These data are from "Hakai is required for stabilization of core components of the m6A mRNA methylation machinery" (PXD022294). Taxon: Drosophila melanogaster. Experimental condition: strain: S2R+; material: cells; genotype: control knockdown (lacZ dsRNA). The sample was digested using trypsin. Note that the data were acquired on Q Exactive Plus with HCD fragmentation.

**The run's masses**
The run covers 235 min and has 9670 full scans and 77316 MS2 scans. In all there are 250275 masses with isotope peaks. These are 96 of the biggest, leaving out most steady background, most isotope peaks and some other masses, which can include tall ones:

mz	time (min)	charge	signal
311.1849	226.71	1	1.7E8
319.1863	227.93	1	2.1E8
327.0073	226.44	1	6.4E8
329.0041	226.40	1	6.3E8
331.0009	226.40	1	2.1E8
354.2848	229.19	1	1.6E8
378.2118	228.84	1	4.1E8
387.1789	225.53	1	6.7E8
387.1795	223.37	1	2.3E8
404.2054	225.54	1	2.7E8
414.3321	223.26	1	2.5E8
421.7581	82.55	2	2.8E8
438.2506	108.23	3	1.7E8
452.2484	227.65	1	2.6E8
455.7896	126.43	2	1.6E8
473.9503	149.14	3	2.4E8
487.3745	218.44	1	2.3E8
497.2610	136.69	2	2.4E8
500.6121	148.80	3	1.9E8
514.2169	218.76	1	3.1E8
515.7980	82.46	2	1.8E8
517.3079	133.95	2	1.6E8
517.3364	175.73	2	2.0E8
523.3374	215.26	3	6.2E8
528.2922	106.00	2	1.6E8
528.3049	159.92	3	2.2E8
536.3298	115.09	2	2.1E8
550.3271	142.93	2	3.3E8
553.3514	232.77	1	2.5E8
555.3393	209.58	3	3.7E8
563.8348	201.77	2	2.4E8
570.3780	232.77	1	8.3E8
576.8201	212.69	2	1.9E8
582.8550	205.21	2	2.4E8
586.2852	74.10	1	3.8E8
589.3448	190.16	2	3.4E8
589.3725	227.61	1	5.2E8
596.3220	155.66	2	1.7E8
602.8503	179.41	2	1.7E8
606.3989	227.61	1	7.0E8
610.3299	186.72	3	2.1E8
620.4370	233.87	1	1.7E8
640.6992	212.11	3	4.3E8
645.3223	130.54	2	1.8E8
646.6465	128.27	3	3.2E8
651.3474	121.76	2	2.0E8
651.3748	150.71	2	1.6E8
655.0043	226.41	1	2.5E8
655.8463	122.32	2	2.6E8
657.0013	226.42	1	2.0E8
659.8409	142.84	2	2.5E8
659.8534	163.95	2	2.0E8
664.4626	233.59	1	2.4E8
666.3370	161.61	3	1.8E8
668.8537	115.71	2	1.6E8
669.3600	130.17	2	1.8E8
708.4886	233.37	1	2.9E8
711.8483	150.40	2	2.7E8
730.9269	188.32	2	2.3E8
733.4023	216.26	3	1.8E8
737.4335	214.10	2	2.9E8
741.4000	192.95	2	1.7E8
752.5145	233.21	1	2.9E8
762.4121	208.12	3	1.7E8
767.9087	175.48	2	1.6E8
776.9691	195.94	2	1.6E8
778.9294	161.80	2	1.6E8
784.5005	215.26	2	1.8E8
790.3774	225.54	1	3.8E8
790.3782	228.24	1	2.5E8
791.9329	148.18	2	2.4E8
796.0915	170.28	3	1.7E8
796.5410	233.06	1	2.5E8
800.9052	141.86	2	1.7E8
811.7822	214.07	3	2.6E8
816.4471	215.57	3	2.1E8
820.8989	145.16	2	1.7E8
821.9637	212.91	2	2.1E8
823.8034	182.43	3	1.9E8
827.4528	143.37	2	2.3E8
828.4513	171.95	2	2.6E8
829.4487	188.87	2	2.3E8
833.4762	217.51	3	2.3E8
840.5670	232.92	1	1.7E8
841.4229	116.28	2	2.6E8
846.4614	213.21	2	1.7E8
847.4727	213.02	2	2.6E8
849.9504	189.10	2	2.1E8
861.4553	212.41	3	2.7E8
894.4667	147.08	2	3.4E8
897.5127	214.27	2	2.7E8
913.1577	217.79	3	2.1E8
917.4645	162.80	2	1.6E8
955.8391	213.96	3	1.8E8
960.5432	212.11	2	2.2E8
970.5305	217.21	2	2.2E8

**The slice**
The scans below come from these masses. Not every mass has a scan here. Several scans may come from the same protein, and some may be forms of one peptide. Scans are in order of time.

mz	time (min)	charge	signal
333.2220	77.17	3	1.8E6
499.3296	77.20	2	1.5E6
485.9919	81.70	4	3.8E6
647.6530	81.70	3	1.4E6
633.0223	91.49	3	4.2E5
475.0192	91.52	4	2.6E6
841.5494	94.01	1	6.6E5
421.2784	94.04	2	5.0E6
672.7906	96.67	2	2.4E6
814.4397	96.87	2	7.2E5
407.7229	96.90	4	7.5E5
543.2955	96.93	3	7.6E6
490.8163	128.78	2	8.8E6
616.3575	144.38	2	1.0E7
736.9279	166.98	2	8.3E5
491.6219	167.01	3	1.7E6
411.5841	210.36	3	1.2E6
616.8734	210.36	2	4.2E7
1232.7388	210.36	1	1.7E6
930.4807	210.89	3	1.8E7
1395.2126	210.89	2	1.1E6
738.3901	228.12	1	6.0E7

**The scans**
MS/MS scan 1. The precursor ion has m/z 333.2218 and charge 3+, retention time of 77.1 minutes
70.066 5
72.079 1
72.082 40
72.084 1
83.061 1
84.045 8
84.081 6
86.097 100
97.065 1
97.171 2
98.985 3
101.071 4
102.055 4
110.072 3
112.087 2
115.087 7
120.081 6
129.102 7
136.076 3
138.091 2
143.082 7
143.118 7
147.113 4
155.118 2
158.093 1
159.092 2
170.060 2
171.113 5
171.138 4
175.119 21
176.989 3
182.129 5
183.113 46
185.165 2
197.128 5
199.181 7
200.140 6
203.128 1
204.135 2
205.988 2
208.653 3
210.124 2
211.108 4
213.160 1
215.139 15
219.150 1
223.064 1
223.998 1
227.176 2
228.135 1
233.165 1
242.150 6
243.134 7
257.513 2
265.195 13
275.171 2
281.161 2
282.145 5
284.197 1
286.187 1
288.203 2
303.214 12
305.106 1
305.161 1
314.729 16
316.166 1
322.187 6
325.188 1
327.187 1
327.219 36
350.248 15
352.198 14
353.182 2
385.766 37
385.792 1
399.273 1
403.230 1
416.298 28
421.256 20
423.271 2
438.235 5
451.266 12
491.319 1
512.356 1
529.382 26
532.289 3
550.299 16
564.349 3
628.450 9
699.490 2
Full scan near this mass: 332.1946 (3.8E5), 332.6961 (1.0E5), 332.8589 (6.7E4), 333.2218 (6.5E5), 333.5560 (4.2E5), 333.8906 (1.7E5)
Peak annotations:
175.12	y1
303.21	y2
416.30	y3
208.65	y3++
529.38	y4
265.20	y4++
628.45	y5
314.73	y5++
699.49	y6
350.25	y6++
385.77	y7++
257.51	y7+++
228.14	b2
158.09	y1-NH3
286.19	y2-NH3
399.27	y3-NH3
512.36	y4-NH3
210.12	b2-H2O
211.11	b2-NH3
281.16	b3-H2O
282.15	b3-NH3
352.20	b4-H2O
353.18	b4-NH3
451.27	b5-H2O
564.35	b6-H2O
101.07	a1
200.14	a2
327.22	precursor-H2O+++
115.09	int AA-CO
143.08	int AA
143.12	int VA-CO
171.11	int VA
185.17	int VL-CO
199.18	int LL-CO
213.16	int VL
227.18	int LL
242.15	int VAA
284.20	int AVL
72.08	immonium V
84.05	immonium Q-NH3
84.08	immonium K-NH3
86.10	immonium L/I
112.09	immonium R-NH3
Candidate sequences:
- QVAAVLLKR | 99%
From: FI03275p (CG32164-RA, B5RIL6)

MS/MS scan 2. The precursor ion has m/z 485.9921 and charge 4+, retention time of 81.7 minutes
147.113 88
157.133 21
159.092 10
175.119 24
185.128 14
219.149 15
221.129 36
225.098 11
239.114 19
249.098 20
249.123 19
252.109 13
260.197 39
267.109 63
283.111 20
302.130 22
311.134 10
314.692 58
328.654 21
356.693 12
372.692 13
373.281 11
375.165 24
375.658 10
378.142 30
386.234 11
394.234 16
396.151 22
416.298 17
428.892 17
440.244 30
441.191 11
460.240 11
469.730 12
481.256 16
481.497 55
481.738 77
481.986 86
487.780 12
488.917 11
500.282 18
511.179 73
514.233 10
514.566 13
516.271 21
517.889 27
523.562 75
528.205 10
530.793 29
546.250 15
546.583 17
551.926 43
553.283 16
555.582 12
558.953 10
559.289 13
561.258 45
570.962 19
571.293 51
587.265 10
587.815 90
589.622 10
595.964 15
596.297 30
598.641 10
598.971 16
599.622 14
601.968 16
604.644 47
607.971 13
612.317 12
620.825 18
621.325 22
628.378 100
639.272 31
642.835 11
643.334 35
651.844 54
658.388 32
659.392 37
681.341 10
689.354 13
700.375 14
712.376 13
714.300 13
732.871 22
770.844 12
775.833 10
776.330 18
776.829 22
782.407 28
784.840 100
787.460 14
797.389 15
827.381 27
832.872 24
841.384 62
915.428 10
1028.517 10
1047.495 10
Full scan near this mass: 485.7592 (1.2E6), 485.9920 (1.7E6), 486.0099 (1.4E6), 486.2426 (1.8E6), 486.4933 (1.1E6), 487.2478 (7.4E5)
Peak annotations:
147.11	y1
260.20	y2
373.28	y3
787.46	y6
394.23	y6++
530.79	y8++
587.82	y9++
651.84	y10++
558.95	y13+++
601.97	y14+++
267.11	b2
396.15	b3
511.18	b4
639.27	b5
441.19	b7++
784.84	b12++
523.56	b12+++
841.38	b13++
561.26	b13+++
642.84	y10-H2O++
643.33	y10-NH3++
249.10	b2-H2O
378.14	b3-H2O
311.13	b5-H2O++
375.17	b6-H2O++
375.66	b6-NH3++
775.83	b12-H2O++
776.33	b12-NH3++
832.87	b13-NH3++
239.11	a2
481.74	precursor-NH3++++
159.09	immonium W
481.99	precursor-NH3++++ 13C
559.29	y13+++ 13C
776.83	b12-NH3++ 13C
Candidate sequences:
- HEEDKQNSWREEILK | 99%
From: FI03275p (CG32164-RA, B5RIL6)

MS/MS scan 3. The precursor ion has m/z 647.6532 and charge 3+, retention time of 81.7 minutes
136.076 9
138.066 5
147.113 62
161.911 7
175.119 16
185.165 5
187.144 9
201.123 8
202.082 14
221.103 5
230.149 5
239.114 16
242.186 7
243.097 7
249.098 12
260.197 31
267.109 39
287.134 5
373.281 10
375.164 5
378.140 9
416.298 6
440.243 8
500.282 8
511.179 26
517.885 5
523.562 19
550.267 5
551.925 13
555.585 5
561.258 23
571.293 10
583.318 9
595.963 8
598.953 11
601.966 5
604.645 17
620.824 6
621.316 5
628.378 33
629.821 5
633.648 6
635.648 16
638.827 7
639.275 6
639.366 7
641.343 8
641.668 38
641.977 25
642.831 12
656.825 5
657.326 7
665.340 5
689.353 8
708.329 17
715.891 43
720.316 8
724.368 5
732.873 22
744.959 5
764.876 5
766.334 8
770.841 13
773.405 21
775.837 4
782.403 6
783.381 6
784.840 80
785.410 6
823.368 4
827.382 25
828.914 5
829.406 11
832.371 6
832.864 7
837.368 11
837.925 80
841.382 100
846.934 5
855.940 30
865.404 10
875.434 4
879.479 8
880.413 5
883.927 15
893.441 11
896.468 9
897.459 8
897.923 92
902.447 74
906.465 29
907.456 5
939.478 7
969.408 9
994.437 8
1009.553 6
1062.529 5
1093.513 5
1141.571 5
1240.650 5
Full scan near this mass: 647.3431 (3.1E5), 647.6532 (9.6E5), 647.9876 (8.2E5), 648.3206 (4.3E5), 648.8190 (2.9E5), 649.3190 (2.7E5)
Same neutral mass as scan 2, at another charge and at about the same time. The peaks in common include that scan's b4, b5, b12++, b13++, y1, y2, y3 and y14+++.
Peak annotations:
147.11	y1
260.20	y2
373.28	y3
187.14	y3++
715.89	y11++
773.41	y12++
837.93	y13++
902.45	y14++
601.97	y14+++
267.11	b2
511.18	b4
639.28	b5
720.32	b11++
784.84	b12++
841.38	b13++
897.92	b14++
242.19	y2-H2O
828.91	y13-H2O++
829.41	y13-NH3++
893.44	y14-H2O++
249.10	b2-H2O
378.14	b3-H2O
375.16	b6-H2O++
775.84	b12-H2O++
832.37	b13-H2O++
832.86	b13-NH3++
239.11	a2
641.98	precursor-NH3+++
202.08	int NS
Candidate sequences:
- HEEDKQNSWREEILK | 99%
From: FI03275p (CG32164-RA, B5RIL6)

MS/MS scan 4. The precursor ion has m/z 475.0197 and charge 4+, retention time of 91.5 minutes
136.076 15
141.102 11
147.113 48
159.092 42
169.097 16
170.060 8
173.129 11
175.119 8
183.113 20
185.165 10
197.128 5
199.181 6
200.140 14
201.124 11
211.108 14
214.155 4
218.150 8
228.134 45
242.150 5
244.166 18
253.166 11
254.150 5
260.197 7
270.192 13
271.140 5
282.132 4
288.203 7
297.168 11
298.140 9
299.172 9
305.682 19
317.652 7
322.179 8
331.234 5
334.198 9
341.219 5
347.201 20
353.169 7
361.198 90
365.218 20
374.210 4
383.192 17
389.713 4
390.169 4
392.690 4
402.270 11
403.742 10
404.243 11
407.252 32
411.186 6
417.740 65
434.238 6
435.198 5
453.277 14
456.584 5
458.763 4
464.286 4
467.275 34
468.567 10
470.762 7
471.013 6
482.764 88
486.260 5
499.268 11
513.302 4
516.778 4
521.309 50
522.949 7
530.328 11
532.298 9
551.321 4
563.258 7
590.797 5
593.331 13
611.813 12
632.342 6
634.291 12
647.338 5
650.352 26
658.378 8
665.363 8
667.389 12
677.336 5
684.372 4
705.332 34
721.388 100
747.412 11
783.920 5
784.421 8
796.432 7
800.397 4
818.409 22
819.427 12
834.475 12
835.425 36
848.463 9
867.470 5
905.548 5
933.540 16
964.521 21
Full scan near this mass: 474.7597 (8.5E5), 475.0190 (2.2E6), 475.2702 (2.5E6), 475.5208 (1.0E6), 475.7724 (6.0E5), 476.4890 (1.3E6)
Peak annotations:
147.11	y1
260.20	y2
331.23	y3
402.27	y4
530.33	y5
667.39	y6
334.20	y6++
796.43	y7
867.47	y8
434.24	y8++
964.52	y9
482.76	y9++
322.18	y9+++
532.30	y10++
270.19	b2
407.25	b3
593.33	b4
297.17	b4++
721.39	b5
361.20	b5++
834.48	b6
417.74	b6++
933.54	b7
467.28	b7++
551.32	b9++
684.37	b11++
456.58	b11+++
499.27	b12+++
783.92	b13++
522.95	b13+++
513.30	y5-NH3
389.71	y7-H2O++
253.17	b2-NH3
458.76	b7-NH3++
905.55	a7
470.76	precursor-NH3++++
141.10	int PA-CO
169.10	int PA
197.13	int VP
214.16	int QL-CO
242.15	int QL
271.14	int QAA
298.14	int PAE
341.22	int QLV
435.20	int PAEH
563.26	int PAEHQ
634.29	int PAEHQA
159.09	immonium W
471.01	precursor-NH3++++ 13C
784.42	b13++ 13C
Candidate sequences:
- LRHWQLVPAEHQAAIK | 99%
From: FI03275p (CG32164-RA, B5RIL6)

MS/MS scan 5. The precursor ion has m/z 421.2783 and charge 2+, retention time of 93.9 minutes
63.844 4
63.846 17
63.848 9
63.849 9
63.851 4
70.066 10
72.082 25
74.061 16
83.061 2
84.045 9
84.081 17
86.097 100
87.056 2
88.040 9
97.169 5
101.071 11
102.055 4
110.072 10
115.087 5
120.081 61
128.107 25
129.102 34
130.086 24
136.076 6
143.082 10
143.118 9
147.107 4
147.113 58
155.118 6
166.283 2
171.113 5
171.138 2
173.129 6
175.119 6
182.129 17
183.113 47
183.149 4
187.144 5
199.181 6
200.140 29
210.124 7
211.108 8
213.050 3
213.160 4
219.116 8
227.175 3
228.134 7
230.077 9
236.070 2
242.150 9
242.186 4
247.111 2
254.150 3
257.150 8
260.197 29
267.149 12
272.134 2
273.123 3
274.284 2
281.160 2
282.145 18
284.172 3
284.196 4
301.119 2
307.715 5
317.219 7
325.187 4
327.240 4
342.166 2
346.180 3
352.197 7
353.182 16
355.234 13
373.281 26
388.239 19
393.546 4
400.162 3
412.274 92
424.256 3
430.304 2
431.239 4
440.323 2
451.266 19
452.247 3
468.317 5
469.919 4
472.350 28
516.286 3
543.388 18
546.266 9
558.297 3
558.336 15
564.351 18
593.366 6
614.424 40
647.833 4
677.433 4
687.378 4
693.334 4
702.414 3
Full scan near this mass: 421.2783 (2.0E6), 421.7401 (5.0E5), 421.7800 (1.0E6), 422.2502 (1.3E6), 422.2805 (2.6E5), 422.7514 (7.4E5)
Compared with scan 1, this peptide measures about 156.10 Da lighter. Shared peaks include scan 1's b2. Moved by the same mass: scan 1's y2 to 147.11 (y1 here), y3 to 260.20 (y2 here), y4 to 373.28 (y3 here), y5 to 472.35 (y4 here), y6 to 543.39 (y5 here).
Peak annotations:
147.11	y1
260.20	y2
373.28	y3
472.35	y4
543.39	y5
614.42	y6
307.72	y6++
228.13	b2
129.10	y1-H2O
130.09	y1-NH3
242.19	y2-H2O
210.12	b2-H2O
211.11	b2-NH3
281.16	b3-H2O
282.15	b3-NH3
352.20	b4-H2O
353.18	b4-NH3
451.27	b5-H2O
452.25	b5-NH3
564.35	b6-H2O
677.43	b7-H2O
101.07	a1
200.14	a2
412.27	precursor-H2O++
115.09	int AA-CO
143.08	int AA
143.12	int VA-CO
171.11	int VA
199.18	int LL-CO
213.16	int VL
227.18	int LL
242.15	int VAA
284.20	int AVL
355.23	int AAVL
72.08	immonium V
84.05	immonium Q-NH3
84.08	immonium K-NH3
86.10	immonium L/I
Candidate sequences:
- QVAAVLLK | 99%
From: FI03275p (CG32164-RA, B5RIL6)

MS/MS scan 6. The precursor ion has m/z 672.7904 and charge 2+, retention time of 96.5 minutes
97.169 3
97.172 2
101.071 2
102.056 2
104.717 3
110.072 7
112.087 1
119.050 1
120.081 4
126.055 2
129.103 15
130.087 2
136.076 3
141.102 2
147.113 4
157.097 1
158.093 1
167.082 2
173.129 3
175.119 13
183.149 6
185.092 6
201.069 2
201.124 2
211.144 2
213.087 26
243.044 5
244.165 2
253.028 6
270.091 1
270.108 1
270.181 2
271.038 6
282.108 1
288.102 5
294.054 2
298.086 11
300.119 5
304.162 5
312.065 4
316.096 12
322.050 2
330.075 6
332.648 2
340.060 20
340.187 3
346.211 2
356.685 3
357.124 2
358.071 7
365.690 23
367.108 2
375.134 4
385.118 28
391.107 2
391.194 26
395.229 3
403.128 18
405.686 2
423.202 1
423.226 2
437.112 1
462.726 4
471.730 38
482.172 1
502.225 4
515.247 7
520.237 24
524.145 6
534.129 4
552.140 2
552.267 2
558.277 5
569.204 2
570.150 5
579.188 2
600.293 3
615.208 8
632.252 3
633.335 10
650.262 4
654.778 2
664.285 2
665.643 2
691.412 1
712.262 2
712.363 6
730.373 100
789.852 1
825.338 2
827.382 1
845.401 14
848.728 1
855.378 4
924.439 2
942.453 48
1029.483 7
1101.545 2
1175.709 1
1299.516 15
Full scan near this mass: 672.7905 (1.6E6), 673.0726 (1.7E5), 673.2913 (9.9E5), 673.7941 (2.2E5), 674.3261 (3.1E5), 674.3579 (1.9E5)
Peak annotations:
175.12	y1
304.16	y2
391.19	y3
520.24	y4
730.37	y6
365.69	y6++
845.40	y7
423.20	y7++
942.45	y8
471.73	y8++
1029.48	y9
515.25	y9++
316.10	b2
403.13	b3
615.21	b5
712.26	b6
825.34	b7
158.09	y1-NH3
502.23	y4-H2O
712.36	y6-H2O
356.69	y6-H2O++
827.38	y7-H2O
924.44	y8-H2O
462.73	y8-H2O++
298.09	b2-H2O
385.12	b3-H2O
482.17	b4-H2O
201.07	a1
288.10	a2
375.13	a3
157.10	int SP-CO
167.08	int SP-H2O
183.15	int PI-CO
185.09	int SP
211.14	int PI
213.09	int PD
282.11	int SPD-H2O
300.12	int SPD
340.19	int PIE
423.23	int PDPI
552.27	int PDPIE
102.06	immonium E
112.09	immonium R-NH3
Candidate sequences:
- C(nem)SSPDPIESER | 99%
From: FI03275p (CG32164-RA, B5RIL6)

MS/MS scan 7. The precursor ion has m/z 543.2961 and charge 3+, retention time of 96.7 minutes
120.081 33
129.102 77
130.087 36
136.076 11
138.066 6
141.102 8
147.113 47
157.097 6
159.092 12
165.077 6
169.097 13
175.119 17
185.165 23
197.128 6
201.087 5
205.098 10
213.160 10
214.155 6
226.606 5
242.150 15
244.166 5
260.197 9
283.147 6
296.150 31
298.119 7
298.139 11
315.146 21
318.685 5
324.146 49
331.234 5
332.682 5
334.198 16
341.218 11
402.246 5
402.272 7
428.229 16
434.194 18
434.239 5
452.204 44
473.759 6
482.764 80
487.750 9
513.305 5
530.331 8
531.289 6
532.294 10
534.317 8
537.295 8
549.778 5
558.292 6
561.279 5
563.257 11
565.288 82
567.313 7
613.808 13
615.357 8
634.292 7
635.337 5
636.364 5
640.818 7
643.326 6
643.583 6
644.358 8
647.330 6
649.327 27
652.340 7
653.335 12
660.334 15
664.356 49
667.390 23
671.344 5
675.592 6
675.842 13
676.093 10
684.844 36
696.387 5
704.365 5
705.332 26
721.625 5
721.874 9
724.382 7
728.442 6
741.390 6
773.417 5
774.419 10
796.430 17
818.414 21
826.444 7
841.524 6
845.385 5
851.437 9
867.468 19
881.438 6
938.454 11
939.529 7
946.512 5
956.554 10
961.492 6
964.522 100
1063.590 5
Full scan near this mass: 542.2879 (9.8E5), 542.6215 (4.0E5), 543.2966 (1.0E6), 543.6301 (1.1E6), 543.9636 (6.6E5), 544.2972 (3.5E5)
Relative to scan 4, the neutral mass is about 269.18 Da lighter. Shared peaks include that scan's y6, y6++, y7, y8, y8++, y9, y9++ and y10++. Moved by the same mass, divided by the ion's charge: that scan's b4 to 324.15 (b2 here), b5 to 452.20 (b3 here), b5++ to 226.61 (b3++ here), b6 to 565.29 (b4 here), b6++ to 283.15 (b4++ here).
Peak annotations:
147.11	y1
260.20	y2
331.23	y3
402.27	y4
530.33	y5
667.39	y6
334.20	y6++
796.43	y7
867.47	y8
434.24	y8++
964.52	y9
482.76	y9++
1063.59	y10
532.29	y10++
324.15	b2
452.20	b3
226.61	b3++
565.29	b4
283.15	b4++
664.36	b5
332.68	b5++
961.49	b8
549.78	b9++
613.81	b10++
649.33	b11++
684.84	b12++
741.39	b13++
129.10	y1-H2O
130.09	y1-NH3
513.31	y5-NH3
946.51	y9-H2O
473.76	y9-H2O++
644.36	y12-NH3++
434.19	b3-H2O
647.33	b5-NH3
640.82	b11-NH3++
675.84	b12-H2O++
296.15	a2
636.36	a5
537.30	precursor-H2O+++
141.10	int PA-CO
169.10	int PA
185.17	int LV-CO
197.13	int VP
201.09	int AE
213.16	int LV
214.16	int QL-CO
242.15	int QL
298.14	int PAE
315.15	int WQ
341.22	int QLV
428.23	int WQL
563.26	int PAEHQ
634.29	int PAEHQA
159.09	immonium W
Candidate sequences:
- HWQLVPAEHQAAIK | 99%
From: FI03275p (CG32164-RA, B5RIL6)
Likely interfering peptide: RPPVDSAQLEELNR (3+, m/z 541.95): y1 175.12, y3 402.25, y4 531.29, b6 652.34, y5 660.33, y6 773.42, b8 851.44

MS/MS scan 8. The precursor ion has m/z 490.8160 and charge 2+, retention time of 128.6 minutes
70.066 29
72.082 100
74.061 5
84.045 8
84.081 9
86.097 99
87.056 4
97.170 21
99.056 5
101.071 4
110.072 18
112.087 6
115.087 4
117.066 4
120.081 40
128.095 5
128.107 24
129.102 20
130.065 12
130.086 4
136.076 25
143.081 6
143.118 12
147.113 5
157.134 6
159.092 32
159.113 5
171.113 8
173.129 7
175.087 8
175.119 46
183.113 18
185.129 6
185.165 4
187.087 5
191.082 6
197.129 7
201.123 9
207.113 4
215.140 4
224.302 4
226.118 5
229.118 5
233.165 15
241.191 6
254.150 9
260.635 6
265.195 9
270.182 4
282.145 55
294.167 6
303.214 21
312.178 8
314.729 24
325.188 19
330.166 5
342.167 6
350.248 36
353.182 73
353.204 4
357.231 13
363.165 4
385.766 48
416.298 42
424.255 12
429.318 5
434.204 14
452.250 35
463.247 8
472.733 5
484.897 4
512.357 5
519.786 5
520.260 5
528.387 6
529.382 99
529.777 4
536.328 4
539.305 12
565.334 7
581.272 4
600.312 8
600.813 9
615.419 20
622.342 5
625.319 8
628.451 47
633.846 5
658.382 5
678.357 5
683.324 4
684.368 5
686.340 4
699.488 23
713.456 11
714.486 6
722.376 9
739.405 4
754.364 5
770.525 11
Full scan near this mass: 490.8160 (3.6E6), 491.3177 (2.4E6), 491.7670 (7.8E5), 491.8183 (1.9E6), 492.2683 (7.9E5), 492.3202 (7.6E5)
Compared with scan 1, the neutral mass is about 17.03 Da lighter. Shared peaks include that scan's y3, y4, y4++, y5, y5++, y6, y6++ and y7++.
Peak annotations:
175.12	y1
303.21	y2
416.30	y3
529.38	y4
265.20	y4++
628.45	y5
314.73	y5++
699.49	y6
350.25	y6++
770.53	y7
385.77	y7++
282.15	b3
353.18	b4
452.25	b5
565.33	b6
512.36	y4-NH3
84.05	a1
183.11	a2
254.15	a3
325.19	a4
424.26	a5
115.09	int AA-CO
143.08	int AA
143.12	int VA-CO
171.11	int VA
72.08	immonium V
84.08	immonium K-NH3
86.10	immonium L/I
101.07	immonium Q
112.09	immonium R-NH3
Candidate sequences:
- (pyro)-QVAAVLLKR | 99%
From: FI03275p (CG32164-RA, B5RIL6)

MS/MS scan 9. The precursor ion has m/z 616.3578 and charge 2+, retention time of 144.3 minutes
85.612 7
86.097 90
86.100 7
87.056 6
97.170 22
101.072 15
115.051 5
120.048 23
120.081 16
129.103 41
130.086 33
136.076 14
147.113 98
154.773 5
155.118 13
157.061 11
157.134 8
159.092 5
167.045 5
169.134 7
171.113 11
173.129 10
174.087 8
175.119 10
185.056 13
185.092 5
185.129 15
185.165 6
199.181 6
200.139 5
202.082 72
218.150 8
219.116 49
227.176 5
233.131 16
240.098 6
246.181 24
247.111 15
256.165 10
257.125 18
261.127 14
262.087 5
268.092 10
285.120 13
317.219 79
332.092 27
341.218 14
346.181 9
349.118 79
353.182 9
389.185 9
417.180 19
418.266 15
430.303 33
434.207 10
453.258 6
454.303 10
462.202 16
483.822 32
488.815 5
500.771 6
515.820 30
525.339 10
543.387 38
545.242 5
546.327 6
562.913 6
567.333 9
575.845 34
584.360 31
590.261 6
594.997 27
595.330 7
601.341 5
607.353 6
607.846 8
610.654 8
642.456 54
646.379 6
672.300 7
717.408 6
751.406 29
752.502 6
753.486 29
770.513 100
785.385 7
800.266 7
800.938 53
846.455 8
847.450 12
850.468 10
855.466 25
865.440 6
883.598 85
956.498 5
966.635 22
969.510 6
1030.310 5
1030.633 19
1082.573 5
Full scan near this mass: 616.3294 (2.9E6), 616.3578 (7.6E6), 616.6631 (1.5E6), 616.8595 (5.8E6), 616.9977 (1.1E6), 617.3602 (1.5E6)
Peak annotations:
147.11	y1
246.18	y2
317.22	y3
430.30	y4
543.39	y5
642.46	y6
770.51	y7
883.60	y8
1030.63	y9
515.82	y9++
202.08	b2
349.12	b3
462.20	b4
590.26	b5
129.10	y1-H2O
130.09	y1-NH3
753.49	y7-NH3
966.64	y9-CH4SO
483.82	y9-CH4SO++
185.06	b2-NH3
285.12	b3-CH4SO
332.09	b3-NH3
672.30	b6-NH3
785.39	b7-NH3
969.51	b9-NH3
174.09	a2
434.21	a4
584.36	precursor-CH4SO++
607.35	precursor-H2O++
607.85	precursor-NH3++
157.13	int IA-CO
171.11	int AV
185.13	int IA
199.18	int LI-CO
227.18	int LI
233.13	int M(ox)L-CO
261.13	int M(ox)L
262.09	int NM(ox)
341.22	int LQV
389.19	int M(ox)LQ
454.30	int LQVL
86.10	immonium L/I
87.06	immonium N
101.07	immonium Q
Candidate sequences:
- SNM(ox)LQVLIAVK | 99%
From: FI03275p (CG32164-RA, B5RIL6)

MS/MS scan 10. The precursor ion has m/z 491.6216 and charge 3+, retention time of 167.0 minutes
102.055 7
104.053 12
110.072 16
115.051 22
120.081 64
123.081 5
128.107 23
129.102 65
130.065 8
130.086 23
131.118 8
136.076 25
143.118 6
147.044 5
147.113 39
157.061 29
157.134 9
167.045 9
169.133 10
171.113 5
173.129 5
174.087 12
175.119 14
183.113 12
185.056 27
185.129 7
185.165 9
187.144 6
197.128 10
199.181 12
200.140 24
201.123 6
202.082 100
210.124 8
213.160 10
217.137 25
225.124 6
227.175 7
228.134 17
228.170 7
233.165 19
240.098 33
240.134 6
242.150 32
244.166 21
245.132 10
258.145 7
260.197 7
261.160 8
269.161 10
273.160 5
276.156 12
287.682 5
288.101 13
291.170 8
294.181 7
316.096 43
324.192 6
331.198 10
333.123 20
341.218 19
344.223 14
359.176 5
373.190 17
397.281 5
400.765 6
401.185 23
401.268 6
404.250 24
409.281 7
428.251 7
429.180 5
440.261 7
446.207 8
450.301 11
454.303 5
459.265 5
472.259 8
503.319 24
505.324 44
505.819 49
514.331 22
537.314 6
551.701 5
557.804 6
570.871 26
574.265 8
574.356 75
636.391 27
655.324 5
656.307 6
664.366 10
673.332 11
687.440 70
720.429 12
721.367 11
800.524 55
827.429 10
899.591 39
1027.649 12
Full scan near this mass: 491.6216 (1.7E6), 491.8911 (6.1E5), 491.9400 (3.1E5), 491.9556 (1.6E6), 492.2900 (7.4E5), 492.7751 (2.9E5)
Compared with scan 9, this peptide measures about 241.14 Da heavier. The peaks in common include that scan's b2 and y1. Shifted by that mass, divided by the ion's charge: that scan's y9++ to 636.39 (y11++ here).
Peak annotations:
147.11	y1
276.16	y2
404.25	y3
503.32	y4
574.36	y5
287.68	y5++
687.44	y6
344.22	y6++
800.52	y7
400.77	y7++
899.59	y8
450.30	y8++
1027.65	y9
514.33	y9++
570.87	y10++
636.39	y11++
202.08	b2
333.12	b3
446.21	b4
574.27	b5
673.33	b6
129.10	y1-H2O
130.09	y1-NH3
258.15	y2-H2O
505.32	y9-H2O++
505.82	y9-NH3++
185.06	b2-NH3
316.10	b3-NH3
429.18	b4-NH3
655.32	b6-H2O
656.31	b6-NH3
174.09	a2
143.12	int AV-CO
157.13	int IA-CO
171.11	int AV
185.13	int IA
185.17	int VL-CO
199.18	int LI-CO
200.14	int QV-CO
213.16	int VL
217.14	int ML-CO
227.18	int LI
228.13	int QV
228.17	int VK
242.15	int LQ
245.13	int ML
341.22	int LQV
359.18	int NML
373.19	int MLQ
397.28	int VLIA
428.25	int AVKE
454.30	int LQVL
472.26	int MLQV
102.06	immonium E
104.05	immonium M
401.27	y7++ 13C
Candidate sequences:
- SNMLQVLIAVKEK | 99%
From: FI03275p (CG32164-RA, B5RIL6)

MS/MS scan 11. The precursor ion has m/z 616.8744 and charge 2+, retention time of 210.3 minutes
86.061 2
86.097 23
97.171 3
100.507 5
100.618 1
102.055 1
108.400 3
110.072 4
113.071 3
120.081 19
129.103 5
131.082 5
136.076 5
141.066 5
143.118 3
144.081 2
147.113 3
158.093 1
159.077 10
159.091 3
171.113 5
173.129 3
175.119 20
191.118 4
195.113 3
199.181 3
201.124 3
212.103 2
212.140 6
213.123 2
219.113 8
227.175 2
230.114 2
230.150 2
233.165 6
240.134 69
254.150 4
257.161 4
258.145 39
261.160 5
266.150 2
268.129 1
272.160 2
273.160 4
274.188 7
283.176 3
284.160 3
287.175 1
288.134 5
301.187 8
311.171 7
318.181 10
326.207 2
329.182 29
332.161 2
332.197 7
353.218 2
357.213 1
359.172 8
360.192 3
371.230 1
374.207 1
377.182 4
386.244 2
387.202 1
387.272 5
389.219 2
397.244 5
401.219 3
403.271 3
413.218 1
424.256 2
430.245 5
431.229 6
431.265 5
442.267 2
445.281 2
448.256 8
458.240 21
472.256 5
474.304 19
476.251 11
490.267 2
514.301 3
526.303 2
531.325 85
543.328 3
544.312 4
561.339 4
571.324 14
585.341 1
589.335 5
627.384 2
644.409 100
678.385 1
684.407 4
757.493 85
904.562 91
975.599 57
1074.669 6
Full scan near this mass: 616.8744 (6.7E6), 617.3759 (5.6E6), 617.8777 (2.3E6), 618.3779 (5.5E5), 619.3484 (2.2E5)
Peak annotations:
175.12	y1
274.19	y2
387.27	y3
474.30	y4
531.33	y5
644.41	y6
757.49	y7
904.56	y8
975.60	y9
1074.67	y10
159.08	b2
258.15	b3
329.18	b4
476.25	b5
589.34	b6
158.09	y1-NH3
257.16	y2-NH3
514.30	y5-NH3
627.38	y6-NH3
141.07	b2-H2O
240.13	b3-H2O
311.17	b4-H2O
458.24	b5-H2O
571.32	b6-H2O
684.41	b7-H2O
131.08	a2
230.15	a3
301.19	a4
448.26	a5
561.34	a6
143.12	int VA-CO
171.11	int VA
173.13	int TV-CO
191.12	int AF-CO
199.18	int II-CO
201.12	int TV
219.11	int AF
227.18	int II
233.17	int FI-CO
254.15	int TVA-H2O
261.16	int FI
272.16	int TVA
318.18	int VAF
332.20	int AFI
357.21	int GSLV
371.23	int IIGS
431.27	int VAFI
445.28	int AFII
86.10	immonium L/I
120.08	immonium F
Candidate sequences:
- GTVAFIIGSLVR | 99%
From: FI03275p (CG32164-RA, B5RIL6)

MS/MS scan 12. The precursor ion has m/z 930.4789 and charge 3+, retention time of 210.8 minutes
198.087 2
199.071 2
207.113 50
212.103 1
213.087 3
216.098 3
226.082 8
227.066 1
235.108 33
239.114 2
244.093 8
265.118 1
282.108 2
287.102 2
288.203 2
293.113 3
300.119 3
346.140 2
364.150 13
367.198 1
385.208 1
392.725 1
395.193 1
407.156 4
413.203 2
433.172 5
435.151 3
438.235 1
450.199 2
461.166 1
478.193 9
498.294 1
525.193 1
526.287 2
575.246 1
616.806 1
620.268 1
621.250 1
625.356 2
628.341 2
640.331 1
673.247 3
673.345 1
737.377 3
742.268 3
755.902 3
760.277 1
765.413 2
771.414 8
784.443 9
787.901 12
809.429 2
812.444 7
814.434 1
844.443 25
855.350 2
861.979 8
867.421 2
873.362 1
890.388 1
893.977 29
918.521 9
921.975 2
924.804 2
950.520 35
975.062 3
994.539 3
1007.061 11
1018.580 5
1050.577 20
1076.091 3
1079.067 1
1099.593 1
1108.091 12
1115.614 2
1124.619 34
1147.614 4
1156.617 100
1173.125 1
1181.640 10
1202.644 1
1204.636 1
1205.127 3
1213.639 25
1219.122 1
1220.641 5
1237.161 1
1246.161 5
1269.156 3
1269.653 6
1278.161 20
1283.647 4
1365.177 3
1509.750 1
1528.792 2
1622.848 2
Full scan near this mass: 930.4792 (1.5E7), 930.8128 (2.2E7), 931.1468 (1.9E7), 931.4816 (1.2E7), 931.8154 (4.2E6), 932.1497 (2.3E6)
Peak annotations:
628.34	y5
784.44	y6
392.73	y6++
616.81	y10++
673.35	y11++
737.38	y12++
787.90	y13++
844.44	y14++
893.98	y15++
950.52	y16++
1007.06	y17++
1050.58	y18++
1108.09	y19++
1156.62	y20++
1213.64	y21++
809.43	y21+++
1278.16	y22++
235.11	b2
364.15	b3
478.19	b4
575.25	b5
890.39	b8
755.90	y13-CH4SO++
812.44	y14-CH4SO++
861.98	y15-CH4SO++
918.52	y16-CH4SO++
975.06	y17-CH4SO++
1018.58	y18-CH4SO++
1076.09	y19-CH4SO++
1124.62	y20-CH4SO++
1147.61	y20-H2O++
1181.64	y21-CH4SO++
1204.64	y21-H2O++
1205.13	y21-NH3++
1246.16	y22-CH4SO++
1269.16	y22-H2O++
1269.65	y22-NH3++
346.14	b3-H2O
461.17	b4-NH3
673.25	b6-NH3
760.28	b7-NH3
873.36	b8-NH3
207.11	a2
450.20	a4
924.80	precursor-NH3+++
212.10	int NP
213.09	int PD
216.10	int EN-CO
226.08	int EN-H2O
244.09	int EN
265.12	int YE-CO
282.11	int PDS-H2O
293.11	int YE
300.12	int PDS
407.16	int YEN
413.20	int PDSL
526.29	int PDSLL
625.36	int PDSLLV
Candidate sequences:
- AYENPDSLLVLTQIVM(ox)SDRPVQER | 99%
From: FI03275p (CG32164-RA, B5RIL6)

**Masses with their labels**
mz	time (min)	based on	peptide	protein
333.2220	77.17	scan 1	QVAAVLLKR	FI03275p (B5RIL6)
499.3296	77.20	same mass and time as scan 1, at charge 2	QVAAVLLKR	FI03275p (B5RIL6)
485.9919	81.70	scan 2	HEEDKQNSWREEILK	FI03275p (B5RIL6)
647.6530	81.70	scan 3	HEEDKQNSWREEILK	FI03275p (B5RIL6)
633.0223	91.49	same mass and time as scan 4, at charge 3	LRHWQLVPAEHQAAIK	FI03275p (B5RIL6)
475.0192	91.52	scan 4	LRHWQLVPAEHQAAIK	FI03275p (B5RIL6)
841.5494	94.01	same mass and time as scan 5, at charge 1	QVAAVLLK	FI03275p (B5RIL6)
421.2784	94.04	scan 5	QVAAVLLK	FI03275p (B5RIL6)
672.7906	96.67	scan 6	C(nem)SSPDPIESER	FI03275p (B5RIL6)
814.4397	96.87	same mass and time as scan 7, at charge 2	HWQLVPAEHQAAIK	FI03275p (B5RIL6)
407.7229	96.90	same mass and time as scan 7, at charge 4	HWQLVPAEHQAAIK	FI03275p (B5RIL6)
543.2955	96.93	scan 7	HWQLVPAEHQAAIK	FI03275p (B5RIL6)
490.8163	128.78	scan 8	(pyro)-QVAAVLLKR	FI03275p (B5RIL6)
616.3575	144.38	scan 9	SNM(ox)LQVLIAVK	FI03275p (B5RIL6)
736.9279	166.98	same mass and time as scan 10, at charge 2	SNMLQVLIAVKEK	FI03275p (B5RIL6)
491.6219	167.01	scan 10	SNMLQVLIAVKEK	FI03275p (B5RIL6)
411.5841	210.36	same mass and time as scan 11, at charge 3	GTVAFIIGSLVR	FI03275p (B5RIL6)
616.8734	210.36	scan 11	GTVAFIIGSLVR	FI03275p (B5RIL6)
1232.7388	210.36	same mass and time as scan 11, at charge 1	GTVAFIIGSLVR	FI03275p (B5RIL6)
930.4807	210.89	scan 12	AYENPDSLLVLTQIVM(ox)SDRPVQER	FI03275p (B5RIL6)
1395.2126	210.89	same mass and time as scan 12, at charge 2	AYENPDSLLVLTQIVM(ox)SDRPVQER	FI03275p (B5RIL6)
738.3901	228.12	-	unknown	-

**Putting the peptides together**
- Scans 1, 2, 3, 4, 5, 6, 7, 8, 9, 10, 11 and 12: 10 peptides of FI03275p (CG32164-RA, B5RIL6). These scans cover residues 71-103, 108-136, 140-166 and 172-182 of its 1120 residues.